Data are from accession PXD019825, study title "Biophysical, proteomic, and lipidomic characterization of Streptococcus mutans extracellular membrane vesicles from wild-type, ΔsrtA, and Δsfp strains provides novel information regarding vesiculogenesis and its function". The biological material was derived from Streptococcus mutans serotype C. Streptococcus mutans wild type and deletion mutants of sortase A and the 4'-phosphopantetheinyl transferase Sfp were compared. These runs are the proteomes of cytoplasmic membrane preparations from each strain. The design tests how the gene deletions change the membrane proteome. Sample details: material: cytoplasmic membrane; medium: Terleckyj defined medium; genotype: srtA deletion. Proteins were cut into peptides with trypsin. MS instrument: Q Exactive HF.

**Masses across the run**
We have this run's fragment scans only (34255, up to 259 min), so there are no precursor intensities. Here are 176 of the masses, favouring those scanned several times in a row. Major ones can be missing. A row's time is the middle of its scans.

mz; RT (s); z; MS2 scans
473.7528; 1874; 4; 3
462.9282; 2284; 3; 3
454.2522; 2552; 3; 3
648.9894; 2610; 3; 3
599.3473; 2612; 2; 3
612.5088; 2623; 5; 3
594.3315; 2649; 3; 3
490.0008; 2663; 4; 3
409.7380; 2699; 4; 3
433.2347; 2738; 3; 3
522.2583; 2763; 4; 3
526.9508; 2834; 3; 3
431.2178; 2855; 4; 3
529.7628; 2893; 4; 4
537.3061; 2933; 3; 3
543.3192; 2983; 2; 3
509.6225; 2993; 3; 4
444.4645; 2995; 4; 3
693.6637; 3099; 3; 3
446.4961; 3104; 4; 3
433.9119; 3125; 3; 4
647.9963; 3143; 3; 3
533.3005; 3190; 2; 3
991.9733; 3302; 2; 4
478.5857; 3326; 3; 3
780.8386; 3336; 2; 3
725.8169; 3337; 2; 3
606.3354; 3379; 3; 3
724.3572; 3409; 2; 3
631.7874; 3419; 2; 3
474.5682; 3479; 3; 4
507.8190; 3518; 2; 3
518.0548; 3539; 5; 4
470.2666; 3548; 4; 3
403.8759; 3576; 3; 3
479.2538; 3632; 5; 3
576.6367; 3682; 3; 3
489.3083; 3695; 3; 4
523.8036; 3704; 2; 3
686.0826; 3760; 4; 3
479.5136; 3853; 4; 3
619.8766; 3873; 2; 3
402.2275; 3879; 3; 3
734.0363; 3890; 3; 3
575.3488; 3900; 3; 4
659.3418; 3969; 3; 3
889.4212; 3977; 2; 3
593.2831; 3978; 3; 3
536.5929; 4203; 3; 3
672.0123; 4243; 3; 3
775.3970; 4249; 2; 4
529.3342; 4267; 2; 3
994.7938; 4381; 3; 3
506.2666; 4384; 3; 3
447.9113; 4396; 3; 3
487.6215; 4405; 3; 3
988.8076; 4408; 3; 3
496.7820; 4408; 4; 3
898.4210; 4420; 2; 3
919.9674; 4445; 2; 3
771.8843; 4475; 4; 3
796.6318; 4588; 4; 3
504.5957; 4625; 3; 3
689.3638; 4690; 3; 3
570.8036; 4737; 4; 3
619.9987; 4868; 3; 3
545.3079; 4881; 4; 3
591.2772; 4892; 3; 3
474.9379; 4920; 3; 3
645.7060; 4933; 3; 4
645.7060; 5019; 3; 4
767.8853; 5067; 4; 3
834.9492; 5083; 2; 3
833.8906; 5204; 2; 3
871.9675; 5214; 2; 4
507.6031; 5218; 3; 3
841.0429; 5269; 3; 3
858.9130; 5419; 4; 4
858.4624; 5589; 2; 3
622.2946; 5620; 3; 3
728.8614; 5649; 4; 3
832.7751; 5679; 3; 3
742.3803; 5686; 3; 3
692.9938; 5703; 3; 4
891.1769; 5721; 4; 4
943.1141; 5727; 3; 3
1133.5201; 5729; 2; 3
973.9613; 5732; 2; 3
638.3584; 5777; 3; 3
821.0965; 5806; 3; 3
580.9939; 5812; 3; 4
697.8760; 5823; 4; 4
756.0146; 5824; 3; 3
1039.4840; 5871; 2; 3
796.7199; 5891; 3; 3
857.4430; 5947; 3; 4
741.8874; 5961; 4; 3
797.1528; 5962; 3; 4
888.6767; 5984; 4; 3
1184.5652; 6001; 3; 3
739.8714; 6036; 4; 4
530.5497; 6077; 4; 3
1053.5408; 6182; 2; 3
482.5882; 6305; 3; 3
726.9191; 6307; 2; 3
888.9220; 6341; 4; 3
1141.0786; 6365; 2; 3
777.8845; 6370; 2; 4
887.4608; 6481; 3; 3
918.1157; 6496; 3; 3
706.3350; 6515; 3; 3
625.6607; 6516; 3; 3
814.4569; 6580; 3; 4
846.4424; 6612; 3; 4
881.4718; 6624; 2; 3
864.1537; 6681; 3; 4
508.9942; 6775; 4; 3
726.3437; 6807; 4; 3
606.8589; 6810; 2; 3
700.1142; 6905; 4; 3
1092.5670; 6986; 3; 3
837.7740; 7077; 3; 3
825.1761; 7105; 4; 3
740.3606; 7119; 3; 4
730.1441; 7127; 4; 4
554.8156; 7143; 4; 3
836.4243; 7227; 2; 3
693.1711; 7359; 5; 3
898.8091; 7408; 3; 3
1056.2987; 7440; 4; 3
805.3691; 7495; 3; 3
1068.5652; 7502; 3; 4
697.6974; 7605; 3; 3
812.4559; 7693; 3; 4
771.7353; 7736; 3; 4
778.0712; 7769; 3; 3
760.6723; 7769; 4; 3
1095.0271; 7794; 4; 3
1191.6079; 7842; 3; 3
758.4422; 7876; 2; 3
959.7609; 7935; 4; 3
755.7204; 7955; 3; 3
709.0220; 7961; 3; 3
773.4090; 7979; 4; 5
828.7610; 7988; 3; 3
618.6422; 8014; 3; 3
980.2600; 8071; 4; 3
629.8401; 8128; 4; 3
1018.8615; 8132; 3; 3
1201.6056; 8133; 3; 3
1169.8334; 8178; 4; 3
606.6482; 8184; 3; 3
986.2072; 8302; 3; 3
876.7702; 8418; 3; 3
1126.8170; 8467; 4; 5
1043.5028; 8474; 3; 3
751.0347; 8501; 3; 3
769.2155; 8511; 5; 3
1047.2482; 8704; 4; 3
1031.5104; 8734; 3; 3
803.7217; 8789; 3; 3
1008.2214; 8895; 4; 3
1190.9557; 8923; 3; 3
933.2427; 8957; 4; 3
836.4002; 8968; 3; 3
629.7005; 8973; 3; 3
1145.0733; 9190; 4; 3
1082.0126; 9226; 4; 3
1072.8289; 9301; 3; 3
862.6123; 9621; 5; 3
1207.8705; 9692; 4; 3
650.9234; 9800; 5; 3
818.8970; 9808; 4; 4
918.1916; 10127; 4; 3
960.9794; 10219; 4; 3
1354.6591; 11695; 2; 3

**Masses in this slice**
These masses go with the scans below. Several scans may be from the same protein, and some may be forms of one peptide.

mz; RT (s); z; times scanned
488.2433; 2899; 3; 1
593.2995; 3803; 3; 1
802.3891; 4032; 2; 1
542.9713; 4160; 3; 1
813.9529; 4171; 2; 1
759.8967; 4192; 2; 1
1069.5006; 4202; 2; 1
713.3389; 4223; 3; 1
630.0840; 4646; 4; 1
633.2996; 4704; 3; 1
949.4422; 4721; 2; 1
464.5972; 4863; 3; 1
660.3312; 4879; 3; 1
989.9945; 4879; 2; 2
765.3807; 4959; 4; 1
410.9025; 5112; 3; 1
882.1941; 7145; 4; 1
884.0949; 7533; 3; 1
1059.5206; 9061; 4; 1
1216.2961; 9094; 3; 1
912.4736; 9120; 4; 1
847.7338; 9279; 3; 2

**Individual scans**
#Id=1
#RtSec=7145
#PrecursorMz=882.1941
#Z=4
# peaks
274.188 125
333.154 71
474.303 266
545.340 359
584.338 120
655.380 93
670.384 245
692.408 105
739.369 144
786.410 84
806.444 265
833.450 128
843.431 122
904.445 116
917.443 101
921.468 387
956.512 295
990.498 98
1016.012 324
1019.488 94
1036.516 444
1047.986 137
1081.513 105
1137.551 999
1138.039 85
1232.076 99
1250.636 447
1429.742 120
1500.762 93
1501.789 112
Proposed peptide: KADIGVAMGITGTDVAKESADMILTDDNFASIVR selected as M+1
Confidence: almost certain
Runners-up: nothing close
Assigned peaks:
m/z 274.188: y2
m/z 333.154: internal-NFA
m/z 474.303: y4
m/z 545.340: y5
m/z 584.338: b6
m/z 655.380: b7
m/z 692.408: y6
m/z 739.369: y13-NH3^2
m/z 786.410: b8
m/z 806.444: y7
m/z 843.431: b9
m/z 904.445: y8-NH3
m/z 921.468: y8
m/z 956.512: b10
m/z 1016.012: b21^2
m/z 1019.488: y9-NH3
m/z 1036.516: y9
m/z 1081.513: b22^2
m/z 1137.551: y10
m/z 1250.636: y11
m/z 1429.742: b15
m/z 1500.762: b16

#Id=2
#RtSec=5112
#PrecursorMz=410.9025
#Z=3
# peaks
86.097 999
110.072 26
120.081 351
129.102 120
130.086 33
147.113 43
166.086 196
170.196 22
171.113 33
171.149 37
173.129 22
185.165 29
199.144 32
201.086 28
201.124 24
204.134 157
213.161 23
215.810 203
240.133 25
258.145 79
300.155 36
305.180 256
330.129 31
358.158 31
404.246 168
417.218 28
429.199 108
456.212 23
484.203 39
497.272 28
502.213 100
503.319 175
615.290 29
Proposed peptide: SGIEDILVVTGK
Confidence: almost certain
Runners-up: nothing close
Assigned peaks:
m/z 86.097: L/I immonium
m/z 129.102: y1-H2O
m/z 130.086: y1-NH3
m/z 147.113: y1
m/z 171.113: internal-GI
m/z 171.149: internal-VV-CO
m/z 173.129: internal-VT-CO
m/z 185.165: internal-LV-CO
m/z 199.144: internal-VV
m/z 201.124: internal-VT
m/z 204.134: y2
m/z 213.161: internal-LV
m/z 240.133: b3-H2O
m/z 258.145: b3
m/z 300.155: internal-GIE
m/z 305.180: y3
m/z 358.158: internal-IED
m/z 404.246: y4
m/z 484.203: b5-H2O
m/z 502.213: b5
m/z 503.319: y5
m/z 615.290: b6

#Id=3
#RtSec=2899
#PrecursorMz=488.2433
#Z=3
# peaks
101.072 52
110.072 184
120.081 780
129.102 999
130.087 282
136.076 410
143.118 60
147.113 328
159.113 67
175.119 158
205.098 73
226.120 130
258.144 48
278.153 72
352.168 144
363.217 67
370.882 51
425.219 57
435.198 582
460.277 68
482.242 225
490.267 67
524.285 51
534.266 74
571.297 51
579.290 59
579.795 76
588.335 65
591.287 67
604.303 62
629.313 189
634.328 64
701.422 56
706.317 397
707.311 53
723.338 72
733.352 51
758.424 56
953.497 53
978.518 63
Proposed peptide: RYDVGDKFGFMK
Confidence: almost certain
Runners-up: nothing close
Assigned peaks:
m/z 120.081: F immonium
m/z 129.102: y1-H2O
m/z 130.087: y1-NH3
m/z 136.076: Y immonium
m/z 147.113: y1
m/z 205.098: internal-FG
m/z 278.153: y2
m/z 352.168: internal-FGF
m/z 425.219: y3
m/z 435.198: b3
m/z 482.242: y4
m/z 534.266: b4
m/z 591.287: b5
m/z 629.313: y5
m/z 706.317: b6

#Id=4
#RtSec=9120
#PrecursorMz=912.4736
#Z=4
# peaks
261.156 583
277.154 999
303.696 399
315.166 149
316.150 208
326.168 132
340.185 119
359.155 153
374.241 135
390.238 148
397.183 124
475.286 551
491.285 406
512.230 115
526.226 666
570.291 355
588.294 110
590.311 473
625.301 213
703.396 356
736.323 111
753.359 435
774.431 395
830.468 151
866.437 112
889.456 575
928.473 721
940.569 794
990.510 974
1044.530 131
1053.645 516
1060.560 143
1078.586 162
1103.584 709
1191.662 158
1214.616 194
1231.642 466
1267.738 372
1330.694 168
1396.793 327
Proposed peptide: YLLTPEIFTILETQEPGAGNEVQLTDAIDTLNK
Confidence: almost certain
Runners-up: nothing close
Assigned peaks:
m/z 261.156: y2
m/z 277.154: b2
m/z 340.185: internal-PEI
m/z 359.155: internal-ETQ
m/z 374.241: y3
m/z 390.238: b3
m/z 397.183: internal-PGAGN
m/z 475.286: y4
m/z 491.285: b4
m/z 526.226: internal-PGAGNE
m/z 590.311: y5
m/z 703.396: y6
m/z 774.431: y7
m/z 830.468: b7
m/z 889.456: y8
m/z 928.473: y18^2
m/z 990.510: y9
m/z 1060.560: b9-H2O
m/z 1078.586: b9
m/z 1103.584: y10
m/z 1191.662: b10
m/z 1214.616: y11-NH3
m/z 1231.642: y11

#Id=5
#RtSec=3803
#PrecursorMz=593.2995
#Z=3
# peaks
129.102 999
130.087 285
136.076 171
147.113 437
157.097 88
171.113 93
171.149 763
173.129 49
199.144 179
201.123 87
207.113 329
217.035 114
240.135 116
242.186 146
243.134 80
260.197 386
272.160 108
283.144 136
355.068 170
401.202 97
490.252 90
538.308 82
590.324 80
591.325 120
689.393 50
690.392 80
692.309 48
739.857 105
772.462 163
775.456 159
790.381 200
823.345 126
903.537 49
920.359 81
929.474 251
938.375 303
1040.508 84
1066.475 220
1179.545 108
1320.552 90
Proposed peptide: VVTGLELKDMSDDDLK
Confidence: almost certain
Runners-up: nothing close
Assigned peaks:
m/z 129.102: y1-H2O
m/z 130.087: y1-NH3
m/z 147.113: y1
m/z 171.113: internal-GL
m/z 171.149: a2
m/z 173.129: internal-VT-CO
m/z 199.144: b2
m/z 201.123: internal-VT
m/z 242.186: y2-H2O
m/z 243.134: internal-LE
m/z 260.197: y2
m/z 272.160: internal-TGL
m/z 401.202: internal-TGLE
m/z 490.252: y4
m/z 692.309: y6
m/z 739.857: y13^2
m/z 790.381: y14^2
m/z 823.345: y7
m/z 920.359: y8-H2O
m/z 938.375: y8
m/z 1066.475: y9
m/z 1179.545: y10

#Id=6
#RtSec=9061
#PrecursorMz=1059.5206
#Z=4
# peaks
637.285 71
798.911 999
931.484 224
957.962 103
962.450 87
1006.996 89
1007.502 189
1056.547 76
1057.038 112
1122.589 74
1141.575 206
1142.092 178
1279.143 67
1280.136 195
Proposed peptide: ALSDYSPEVIEEDMVFQGLVVMADPPREEVAAAVELC[+57.0215]R
Confidence: about even
Runners-up: nothing close
Assigned peaks:
m/z 637.285: b6
m/z 798.911: y14^2
m/z 962.450: b9
m/z 1006.996: y18^2
m/z 1007.502: y18^2+i
m/z 1056.547: y19^2
m/z 1141.575: y21^2
m/z 1279.143: y23^2

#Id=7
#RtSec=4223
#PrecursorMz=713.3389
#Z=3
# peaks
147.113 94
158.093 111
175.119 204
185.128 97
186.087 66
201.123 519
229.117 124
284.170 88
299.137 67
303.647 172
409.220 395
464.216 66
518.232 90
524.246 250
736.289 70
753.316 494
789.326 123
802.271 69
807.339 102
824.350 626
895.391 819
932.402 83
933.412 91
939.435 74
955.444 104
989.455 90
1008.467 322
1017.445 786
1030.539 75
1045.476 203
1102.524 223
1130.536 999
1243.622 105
Proposed peptide: DLTDTDREAILAANDDYAR
Confidence: almost certain
Runners-up: nothing close
Assigned peaks:
m/z 158.093: y1-NH3
m/z 175.119: y1
m/z 185.128: internal-AI
m/z 186.087: internal-AN
m/z 201.123: a2
m/z 229.117: b2
m/z 409.220: y3
m/z 524.246: y4
m/z 736.289: y6-NH3
m/z 753.316: y6
m/z 807.339: y7-NH3
m/z 824.350: y7
m/z 895.391: y8
m/z 955.444: y17^2
m/z 989.455: a9
m/z 1008.467: y9
m/z 1017.445: b9
m/z 1130.536: b10
m/z 1243.622: b11

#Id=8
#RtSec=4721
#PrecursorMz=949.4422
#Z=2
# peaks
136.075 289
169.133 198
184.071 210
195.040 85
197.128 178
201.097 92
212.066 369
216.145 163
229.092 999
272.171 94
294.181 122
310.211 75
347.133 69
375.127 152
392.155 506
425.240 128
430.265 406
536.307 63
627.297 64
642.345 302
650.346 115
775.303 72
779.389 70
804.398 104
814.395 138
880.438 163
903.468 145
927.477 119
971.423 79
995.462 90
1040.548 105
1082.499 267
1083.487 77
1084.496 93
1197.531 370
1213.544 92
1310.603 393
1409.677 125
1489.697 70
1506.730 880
Proposed peptide: NNYPVLDSDTENLEFK
Confidence: almost certain
Runners-up: nothing close
Assigned peaks:
m/z 136.075: Y immonium
m/z 169.133: internal-PV-CO
m/z 197.128: internal-PV
m/z 201.097: a2
m/z 212.066: b2-NH3
m/z 229.092: b2
m/z 294.181: y2
m/z 310.211: internal-PVL
m/z 375.127: b3-NH3
m/z 392.155: b3
m/z 425.240: internal-PVLD
m/z 536.307: y4
m/z 627.297: internal-PVLDSD
m/z 650.346: y5
m/z 779.389: y6
m/z 880.438: y7
m/z 995.462: y8
m/z 1082.499: y9
m/z 1197.531: y10
m/z 1310.603: y11
m/z 1409.677: y12
m/z 1489.697: y13-NH3
m/z 1506.730: y13
Looks chimeric with: LQHYYVVYGSQNNQLIIGDPDPSVK, 3+, precursor 949.81. Ions: y4 430.265, y6 642.345, b6 804.398, y8 814.395, b7 903.468, y9 927.477

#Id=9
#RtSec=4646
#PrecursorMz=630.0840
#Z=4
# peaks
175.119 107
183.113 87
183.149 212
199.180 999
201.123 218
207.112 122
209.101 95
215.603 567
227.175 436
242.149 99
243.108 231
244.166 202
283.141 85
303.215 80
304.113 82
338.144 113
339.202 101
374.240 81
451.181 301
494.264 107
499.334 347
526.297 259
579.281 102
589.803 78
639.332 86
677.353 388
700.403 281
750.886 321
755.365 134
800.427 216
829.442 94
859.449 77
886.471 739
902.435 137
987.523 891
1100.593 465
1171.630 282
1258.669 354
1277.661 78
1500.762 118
Proposed peptide: IIFSTDLQVNQSALTGESNPVRK
Confidence: highly likely
Runners-up: nothing close
Assigned peaks:
m/z 199.180: a2
m/z 227.175: b2
m/z 242.149: internal-LQ
m/z 243.108: internal-NQ
m/z 303.215: y2
m/z 304.113: internal-STD
m/z 374.240: b3
m/z 451.181: internal-FSTD
m/z 494.264: y9^2
m/z 499.334: y4
m/z 677.353: b6
m/z 700.403: y6
m/z 750.886: y14^2
m/z 800.427: y15^2
m/z 829.442: y7
m/z 886.471: y8
m/z 987.523: y9
m/z 1100.593: y10
m/z 1171.630: y11
m/z 1258.669: y12
m/z 1500.762: y14

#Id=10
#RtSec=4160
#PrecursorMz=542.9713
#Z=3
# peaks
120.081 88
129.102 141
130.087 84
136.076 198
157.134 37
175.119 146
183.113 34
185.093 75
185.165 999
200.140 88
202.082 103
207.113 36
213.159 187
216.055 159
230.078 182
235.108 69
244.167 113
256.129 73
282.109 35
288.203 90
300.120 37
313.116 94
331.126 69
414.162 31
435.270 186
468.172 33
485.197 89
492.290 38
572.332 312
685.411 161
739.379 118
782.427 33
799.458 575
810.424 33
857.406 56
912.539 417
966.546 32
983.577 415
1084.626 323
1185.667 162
Proposed peptide: LVNDTTAINLHFIR
Confidence: almost certain
Runners-up: nothing close
Assigned peaks:
m/z 120.081: F immonium
m/z 175.119: y1
m/z 185.165: a2
m/z 202.082: internal-ND-CO
m/z 213.159: b2
m/z 230.078: internal-ND
m/z 288.203: y2
m/z 313.116: internal-NDT-H2O
m/z 331.126: internal-NDT
m/z 435.270: y3
m/z 492.290: y8^2
m/z 572.332: y4
m/z 685.411: y5
m/z 782.427: y6-NH3
m/z 799.458: y6
m/z 810.424: b8-H2O
m/z 912.539: y7
m/z 966.546: y8-NH3
m/z 983.577: y8
m/z 1084.626: y9
m/z 1185.667: y10

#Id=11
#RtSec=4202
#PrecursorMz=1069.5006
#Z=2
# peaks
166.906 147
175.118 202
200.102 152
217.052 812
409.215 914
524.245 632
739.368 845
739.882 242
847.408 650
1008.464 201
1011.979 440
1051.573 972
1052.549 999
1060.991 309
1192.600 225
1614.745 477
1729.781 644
The same neutral mass as scan 7, in a different charge state and at about the same time. The peaks in common include scan 7's y1, y3, y4 and y9.
Proposed peptide: DLTDTDREAILAANDDYAR
Confidence: highly likely
Runners-up: nothing close
Assigned peaks:
m/z 175.118: y1
m/z 409.215: y3
m/z 524.245: y4
m/z 739.368: y13^2
m/z 847.408: y15^2
m/z 1008.464: y9
m/z 1011.979: y18^2
m/z 1060.991: parent-NH3^2
m/z 1192.600: y11
m/z 1614.745: b15
m/z 1729.781: b16

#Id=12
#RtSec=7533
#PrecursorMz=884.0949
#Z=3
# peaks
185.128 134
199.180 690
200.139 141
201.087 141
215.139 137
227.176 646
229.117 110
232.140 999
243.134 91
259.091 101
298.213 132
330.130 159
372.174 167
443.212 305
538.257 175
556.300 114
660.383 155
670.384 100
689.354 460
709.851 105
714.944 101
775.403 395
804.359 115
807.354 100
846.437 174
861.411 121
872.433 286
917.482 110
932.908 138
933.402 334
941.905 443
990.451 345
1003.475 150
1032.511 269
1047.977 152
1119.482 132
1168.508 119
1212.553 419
Proposed peptide: ILAEELVPGDVMLIEEGDAISADGR with a potassium ion in place of a proton (+37.956 Da); the site is not settled
Confidence: about even
Runners-up: nothing close
Assigned peaks:
m/z 185.128: internal-LA
m/z 199.180: a2
m/z 201.087: internal-AE
m/z 215.139: internal-EL-CO
m/z 227.176: b2
m/z 232.140: y2
m/z 243.134: internal-EL
m/z 259.091: internal-EE
m/z 298.213: b3
m/z 330.130: internal-AEE
m/z 372.174: internal-EEL
m/z 443.212: internal-LAEE
m/z 556.300: b5
m/z 689.354: y7
m/z 861.411: y9
m/z 932.908: y18-H2O^2
m/z 933.402: y18-NH3^2
m/z 941.905: y18^2
m/z 990.451: y10
m/z 1047.977: y20^2
m/z 1119.482: y11
m/z 1168.508: y22-NH3^2
m/z 1212.553: y23^2

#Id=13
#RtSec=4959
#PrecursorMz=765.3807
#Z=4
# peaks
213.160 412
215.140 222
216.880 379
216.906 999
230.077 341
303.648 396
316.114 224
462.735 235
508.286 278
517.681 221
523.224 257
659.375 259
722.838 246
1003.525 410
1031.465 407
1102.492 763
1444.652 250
Proposed peptide: VLAPSDEN[+0.9840]PRYTVLGDPTEAC[+57.0215]LNVVAEK
Confidence: about even
Runners-up: VLAPSDENPRYTVLGDPTEAC[+57.0215]LNVVAEK selected as M+1 (less likely)
A deamidated peptide is hard to tell from a heavier isotope of the unmodified one.
Assigned peaks (top candidate):
m/z 213.160: b2
m/z 659.375: y6
m/z 1003.525: y9

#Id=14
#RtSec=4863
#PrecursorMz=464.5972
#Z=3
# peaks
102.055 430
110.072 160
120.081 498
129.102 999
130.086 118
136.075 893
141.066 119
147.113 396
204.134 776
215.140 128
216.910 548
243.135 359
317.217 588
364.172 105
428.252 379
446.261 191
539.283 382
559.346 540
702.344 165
Proposed peptide: EDLKAYIIELGK
Confidence: highly likely
Runners-up: nothing close
Assigned peaks:
m/z 102.055: a1
m/z 129.102: y1-H2O
m/z 130.086: y1-NH3
m/z 136.075: Y immonium
m/z 147.113: y1
m/z 204.134: y2
m/z 215.140: internal-IE-CO
m/z 243.135: internal-IE
m/z 317.217: y3
m/z 428.252: y4-H2O
m/z 446.261: y4
m/z 539.283: b5-H2O
m/z 559.346: y5
m/z 702.344: b6-H2O

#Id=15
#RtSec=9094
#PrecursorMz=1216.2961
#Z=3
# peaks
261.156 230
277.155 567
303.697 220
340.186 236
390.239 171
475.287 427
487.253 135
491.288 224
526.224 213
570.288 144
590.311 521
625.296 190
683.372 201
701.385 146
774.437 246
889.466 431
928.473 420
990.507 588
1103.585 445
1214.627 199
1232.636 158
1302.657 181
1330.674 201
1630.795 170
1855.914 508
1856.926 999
Same neutral mass as scan 4, in a different charge state and at about the same time. Shared peaks include that scan's y2, y4, y5, y7, y8, y9, y10 and y18^2.
Proposed peptide: YLLTPEIFTILETQEPGAGNEVQLTDAIDTLNK
Confidence: highly likely
Runners-up: nothing close
Assigned peaks:
m/z 261.156: y2
m/z 277.155: b2
m/z 340.186: internal-PEI
m/z 390.239: b3
m/z 475.287: y4
m/z 487.253: y9-NH3^2
m/z 491.288: b4
m/z 526.224: internal-PGAGNE
m/z 590.311: y5
m/z 701.385: internal-PEIFTI
m/z 774.437: y7
m/z 889.466: y8
m/z 928.473: y18^2
m/z 990.507: y9
m/z 1103.585: y10
m/z 1214.627: y11-NH3
m/z 1855.914: y18
m/z 1856.926: y18+i

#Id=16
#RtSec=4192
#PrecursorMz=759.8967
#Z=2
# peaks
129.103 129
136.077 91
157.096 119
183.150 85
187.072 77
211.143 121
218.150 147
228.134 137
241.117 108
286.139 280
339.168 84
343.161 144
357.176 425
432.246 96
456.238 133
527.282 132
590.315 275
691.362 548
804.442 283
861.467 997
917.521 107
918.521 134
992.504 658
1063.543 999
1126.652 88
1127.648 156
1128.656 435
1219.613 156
Proposed peptide: ADIGVAMGITGTDVAK
Confidence: almost certain
Runners-up: nothing close
Assigned peaks:
m/z 129.103: y1-H2O
m/z 157.096: internal-GV
m/z 187.072: b2
m/z 218.150: y2
m/z 228.134: internal-GVA
m/z 286.139: internal-DIG
m/z 339.168: b4-H2O
m/z 357.176: b4
m/z 432.246: y4
m/z 527.282: b6
m/z 590.315: y6
m/z 691.362: y7
m/z 804.442: y8
m/z 861.467: y9
m/z 992.504: y10
m/z 1063.543: y11

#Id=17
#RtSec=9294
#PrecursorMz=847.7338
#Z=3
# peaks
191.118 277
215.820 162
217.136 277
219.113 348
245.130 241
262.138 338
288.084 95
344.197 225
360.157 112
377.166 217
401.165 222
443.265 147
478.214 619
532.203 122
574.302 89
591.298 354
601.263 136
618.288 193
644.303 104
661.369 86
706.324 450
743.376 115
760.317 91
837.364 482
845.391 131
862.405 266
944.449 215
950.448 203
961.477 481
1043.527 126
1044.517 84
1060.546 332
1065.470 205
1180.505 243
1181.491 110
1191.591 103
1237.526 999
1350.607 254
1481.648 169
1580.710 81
Proposed peptide: AFVGNEPFVVMLGDDLMDITDDK
Confidence: almost certain
Runners-up: nothing close
Assigned peaks:
m/z 191.118: a2
m/z 219.113: b2
m/z 245.130: internal-PF
m/z 262.138: y2
m/z 288.084: internal-GDD
m/z 344.197: internal-PFV
m/z 360.157: internal-DLM
m/z 377.166: y3
m/z 401.165: internal-LGDD
m/z 443.265: internal-PFVV
m/z 478.214: y4
m/z 574.302: internal-PFVVM
m/z 591.298: y5
m/z 601.263: b6-NH3
m/z 618.288: b6
m/z 706.324: y6
m/z 837.364: y7
m/z 862.405: b8
m/z 944.449: b9-NH3
m/z 950.448: y8
m/z 961.477: b9
m/z 1043.527: b10-NH3
m/z 1060.546: b10
m/z 1065.470: y9
m/z 1180.505: y10
m/z 1191.591: b11
m/z 1237.526: y11
m/z 1350.607: y12
m/z 1481.648: y13
m/z 1580.710: y14

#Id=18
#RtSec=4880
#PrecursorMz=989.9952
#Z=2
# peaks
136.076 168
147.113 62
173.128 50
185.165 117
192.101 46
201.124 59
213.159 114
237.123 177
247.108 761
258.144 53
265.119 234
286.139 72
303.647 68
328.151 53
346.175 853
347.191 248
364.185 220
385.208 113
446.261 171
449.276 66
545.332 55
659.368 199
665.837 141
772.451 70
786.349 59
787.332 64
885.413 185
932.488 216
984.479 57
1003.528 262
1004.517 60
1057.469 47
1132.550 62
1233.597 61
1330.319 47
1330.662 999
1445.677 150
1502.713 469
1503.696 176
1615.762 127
Proposed peptide: YTVLGDPTEAC[+57.0215]LNVVAEK
Confidence: almost certain
Runners-up: nothing close
Assigned peaks:
m/z 136.076: Y immonium
m/z 147.113: y1
m/z 173.128: internal-TV-CO
m/z 185.165: internal-VL-CO
m/z 201.124: internal-TV
m/z 213.159: internal-VL
m/z 237.123: a2
m/z 247.108: b2-H2O
m/z 258.144: y2-H2O
m/z 265.119: b2
m/z 286.139: internal-LGD
m/z 328.151: internal-PTE
m/z 346.175: b3-H2O
m/z 347.191: y3
m/z 364.185: b3
m/z 385.208: internal-VLGD
m/z 446.261: y4
m/z 545.332: y5
m/z 659.368: y6
m/z 665.837: y12^2
m/z 772.451: y7
m/z 932.488: y8
m/z 1003.528: y9
m/z 1132.550: y10
m/z 1233.597: y11
m/z 1330.662: y12
m/z 1445.677: y13
m/z 1502.713: y14
m/z 1615.762: b15-NH3

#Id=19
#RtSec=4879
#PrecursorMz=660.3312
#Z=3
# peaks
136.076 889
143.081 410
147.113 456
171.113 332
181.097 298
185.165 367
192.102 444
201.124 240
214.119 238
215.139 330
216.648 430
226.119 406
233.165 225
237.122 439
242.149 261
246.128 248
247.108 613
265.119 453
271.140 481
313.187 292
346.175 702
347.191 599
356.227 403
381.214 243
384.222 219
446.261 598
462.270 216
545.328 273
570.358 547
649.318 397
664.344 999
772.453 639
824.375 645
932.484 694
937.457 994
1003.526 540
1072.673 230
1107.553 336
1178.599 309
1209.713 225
Same neutral mass as scan 18, at another charge and at about the same time. Shared peaks include scan 18's b2, y1, y3, y4, y5, y7, y8 and y9.
Proposed peptide: YTVLGDPTEAC[+57.0215]LNVVAEK
Confidence: almost certain
Runners-up: nothing close
Assigned peaks:
m/z 136.076: Y immonium
m/z 147.113: y1
m/z 171.113: internal-LG
m/z 201.124: internal-TV
m/z 214.119: internal-NV
m/z 237.122: a2
m/z 247.108: b2-H2O
m/z 265.119: b2
m/z 313.187: internal-NVV
m/z 346.175: b3-H2O
m/z 347.191: y3
m/z 384.222: internal-NVVA
m/z 446.261: y4
m/z 545.328: y5
m/z 649.318: b6
m/z 772.453: y7
m/z 932.484: y8
m/z 1003.526: y9

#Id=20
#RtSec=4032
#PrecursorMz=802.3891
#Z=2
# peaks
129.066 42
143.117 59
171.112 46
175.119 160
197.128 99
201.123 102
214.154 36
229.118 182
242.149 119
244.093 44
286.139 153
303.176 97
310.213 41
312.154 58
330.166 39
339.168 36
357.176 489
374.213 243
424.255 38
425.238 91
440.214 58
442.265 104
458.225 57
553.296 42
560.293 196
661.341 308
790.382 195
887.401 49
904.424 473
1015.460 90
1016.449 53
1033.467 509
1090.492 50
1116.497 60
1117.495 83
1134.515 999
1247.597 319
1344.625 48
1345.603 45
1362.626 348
Proposed peptide: AGIDLTENETWAQR
Confidence: almost certain
Runners-up: nothing close
Assigned peaks:
m/z 129.066: b2
m/z 143.117: internal-GI-CO
m/z 171.112: internal-GI
m/z 175.119: y1
m/z 201.123: internal-ID-CO
m/z 214.154: a3
m/z 229.118: internal-ID
m/z 242.149: b3
m/z 244.093: internal-EN
m/z 286.139: internal-GID
m/z 303.176: y2
m/z 312.154: internal-DLT-H2O
m/z 330.166: internal-DLT
m/z 339.168: b4-H2O
m/z 357.176: b4
m/z 374.213: y3
m/z 458.225: internal-LTEN
m/z 553.296: b6-H2O
m/z 560.293: y4
m/z 661.341: y5
m/z 790.382: y6
m/z 887.401: y7-NH3
m/z 904.424: y7
m/z 1015.460: y8-H2O
m/z 1016.449: y8-NH3
m/z 1033.467: y8
m/z 1116.497: y9-H2O
m/z 1117.495: y9-NH3
m/z 1134.515: y9
m/z 1247.597: y10
m/z 1344.625: y11-H2O
m/z 1345.603: y11-NH3
m/z 1362.626: y11

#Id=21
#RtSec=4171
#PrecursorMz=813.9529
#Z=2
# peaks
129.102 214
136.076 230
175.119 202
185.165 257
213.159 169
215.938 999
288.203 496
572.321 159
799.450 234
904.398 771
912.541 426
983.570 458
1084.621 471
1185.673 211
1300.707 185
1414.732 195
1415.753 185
The same neutral mass as scan 10, in a different charge state and at about the same time. Recurring here: that scan's y1, y2, y4, y6, y7, y8, y9 and y10.
Proposed peptide: LVNDTTAINLHFIR
Confidence: almost certain
Runners-up: nothing close
Assigned peaks:
m/z 175.119: y1
m/z 185.165: a2
m/z 213.159: b2
m/z 288.203: y2
m/z 572.321: y4
m/z 799.450: y6
m/z 912.541: y7
m/z 983.570: y8
m/z 1084.621: y9
m/z 1185.673: y10
m/z 1300.707: y11
m/z 1414.732: y12

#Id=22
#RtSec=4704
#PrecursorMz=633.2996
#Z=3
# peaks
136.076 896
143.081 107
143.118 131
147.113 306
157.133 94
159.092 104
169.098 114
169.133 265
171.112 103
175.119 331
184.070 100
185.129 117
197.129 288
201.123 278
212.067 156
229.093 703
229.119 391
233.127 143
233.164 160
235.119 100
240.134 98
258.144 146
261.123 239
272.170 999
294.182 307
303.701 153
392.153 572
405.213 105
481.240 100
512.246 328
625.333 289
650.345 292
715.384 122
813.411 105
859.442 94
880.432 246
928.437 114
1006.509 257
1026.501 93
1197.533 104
The same neutral mass as scan 8, at another charge and at about the same time. The peaks in common include scan 8's b2, b3, y2, y5, y7 and y10.
Proposed peptide: NNYPVLDSDTENLEFK
Confidence: highly likely
Runners-up: nothing close
Assigned peaks:
m/z 136.076: Y immonium
m/z 147.113: y1
m/z 212.067: b2-NH3
m/z 229.093: b2
m/z 294.182: y2
m/z 392.153: b3
m/z 405.213: y3-H2O
m/z 650.345: y5
m/z 880.432: y7
m/z 1197.533: y10

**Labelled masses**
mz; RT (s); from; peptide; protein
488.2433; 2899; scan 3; RYDVGDKFGFMK; gluA
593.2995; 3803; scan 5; VVTGLELKDMSDDDLK; Cation-transporting P-type ATPase (A0AAX1K2Q8)
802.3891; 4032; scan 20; AGIDLTENETWAQR; Cation-transporting P-type ATPase (A0AAX1K2Q8)
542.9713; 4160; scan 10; LVNDTTAINLHFIR; gluA
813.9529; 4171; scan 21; LVNDTTAINLHFIR; gluA
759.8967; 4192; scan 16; ADIGVAMGITGTDVAK; Cation-transporting P-type ATPase (A0AAX1K2Q8)
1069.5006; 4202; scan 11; DLTDTDREAILAANDDYAR; Cation-transporting P-type ATPase (A0AAX1K2Q8)
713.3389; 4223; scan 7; DLTDTDREAILAANDDYAR; Cation-transporting P-type ATPase (A0AAX1K2Q8)
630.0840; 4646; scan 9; IIFSTDLQVNQSALTGESNPVRK; Cation-transporting P-type ATPase (A0AAX1K2Q8)
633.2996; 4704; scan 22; NNYPVLDSDTENLEFK; Cation-transporting P-type ATPase (A0AAX1K2Q8)
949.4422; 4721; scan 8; NNYPVLDSDTENLEFK; Cation-transporting P-type ATPase (A0AAX1K2Q8)
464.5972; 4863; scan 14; EDLKAYIIELGK; gluA
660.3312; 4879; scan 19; YTVLGDPTEAC[+57.0215]LNVVAEK; Cation-transporting P-type ATPase (A0AAX1K2Q8)
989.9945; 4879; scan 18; YTVLGDPTEAC[+57.0215]LNVVAEK; Cation-transporting P-type ATPase (A0AAX1K2Q8)
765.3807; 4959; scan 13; VLAPSDEN[+0.9840]PRYTVLGDPTEAC[+57.0215]LNVVAEK (only a guess); Cation-transporting P-type ATPase (A0AAX1K2Q8), if the peptide is right
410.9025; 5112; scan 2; SGIEDILVVTGK; gluA
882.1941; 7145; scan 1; KADIGVAMGITGTDVAKESADMILTDDNFASIVR selected as M+1; Cation-transporting P-type ATPase (A0AAX1K2Q8)
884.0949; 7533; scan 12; ILAEELVPGDVMLIEEGDAISADGR, carrying a potassium ion in place of a proton (+37.956 Da) at an undetermined site (only a guess); Cation-transporting P-type ATPase (A0AAX1K2Q8), if the peptide is right
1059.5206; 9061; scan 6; ALSDYSPEVIEEDMVFQGLVVMADPPREEVAAAVELC[+57.0215]R (uncertain); a variant or close relative of Cation-transporting P-type ATPase (A0AAX1K2Q8), if the peptide is right
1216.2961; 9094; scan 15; YLLTPEIFTILETQEPGAGNEVQLTDAIDTLNK; gluA
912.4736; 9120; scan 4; YLLTPEIFTILETQEPGAGNEVQLTDAIDTLNK; gluA
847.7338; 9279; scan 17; AFVGNEPFVVMLGDDLMDITDDK; gluA

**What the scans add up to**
- Scans 1, 5, 7, 8, 9, 11, 16, 18, 19, 20 and 22: 8 peptides of Cation-transporting P-type ATPase (IGS65_000915, A0AAX1K2Q8). These scans cover residues 160-198, 410-441, 495-513, 606-621 and 667-700 of its 930 residues. Scans 6, 12 and 13 may belong here too.
- Scans 2, 3, 4, 10, 14, 15, 17 and 21: 6 peptides of UTP--glucose-1-phosphate uridylyltransferase (gluA, O66123). These scans cover residues 50-61, 91-104, 120-142, 213-245, 258-269 and 283-294 of its 306 residues.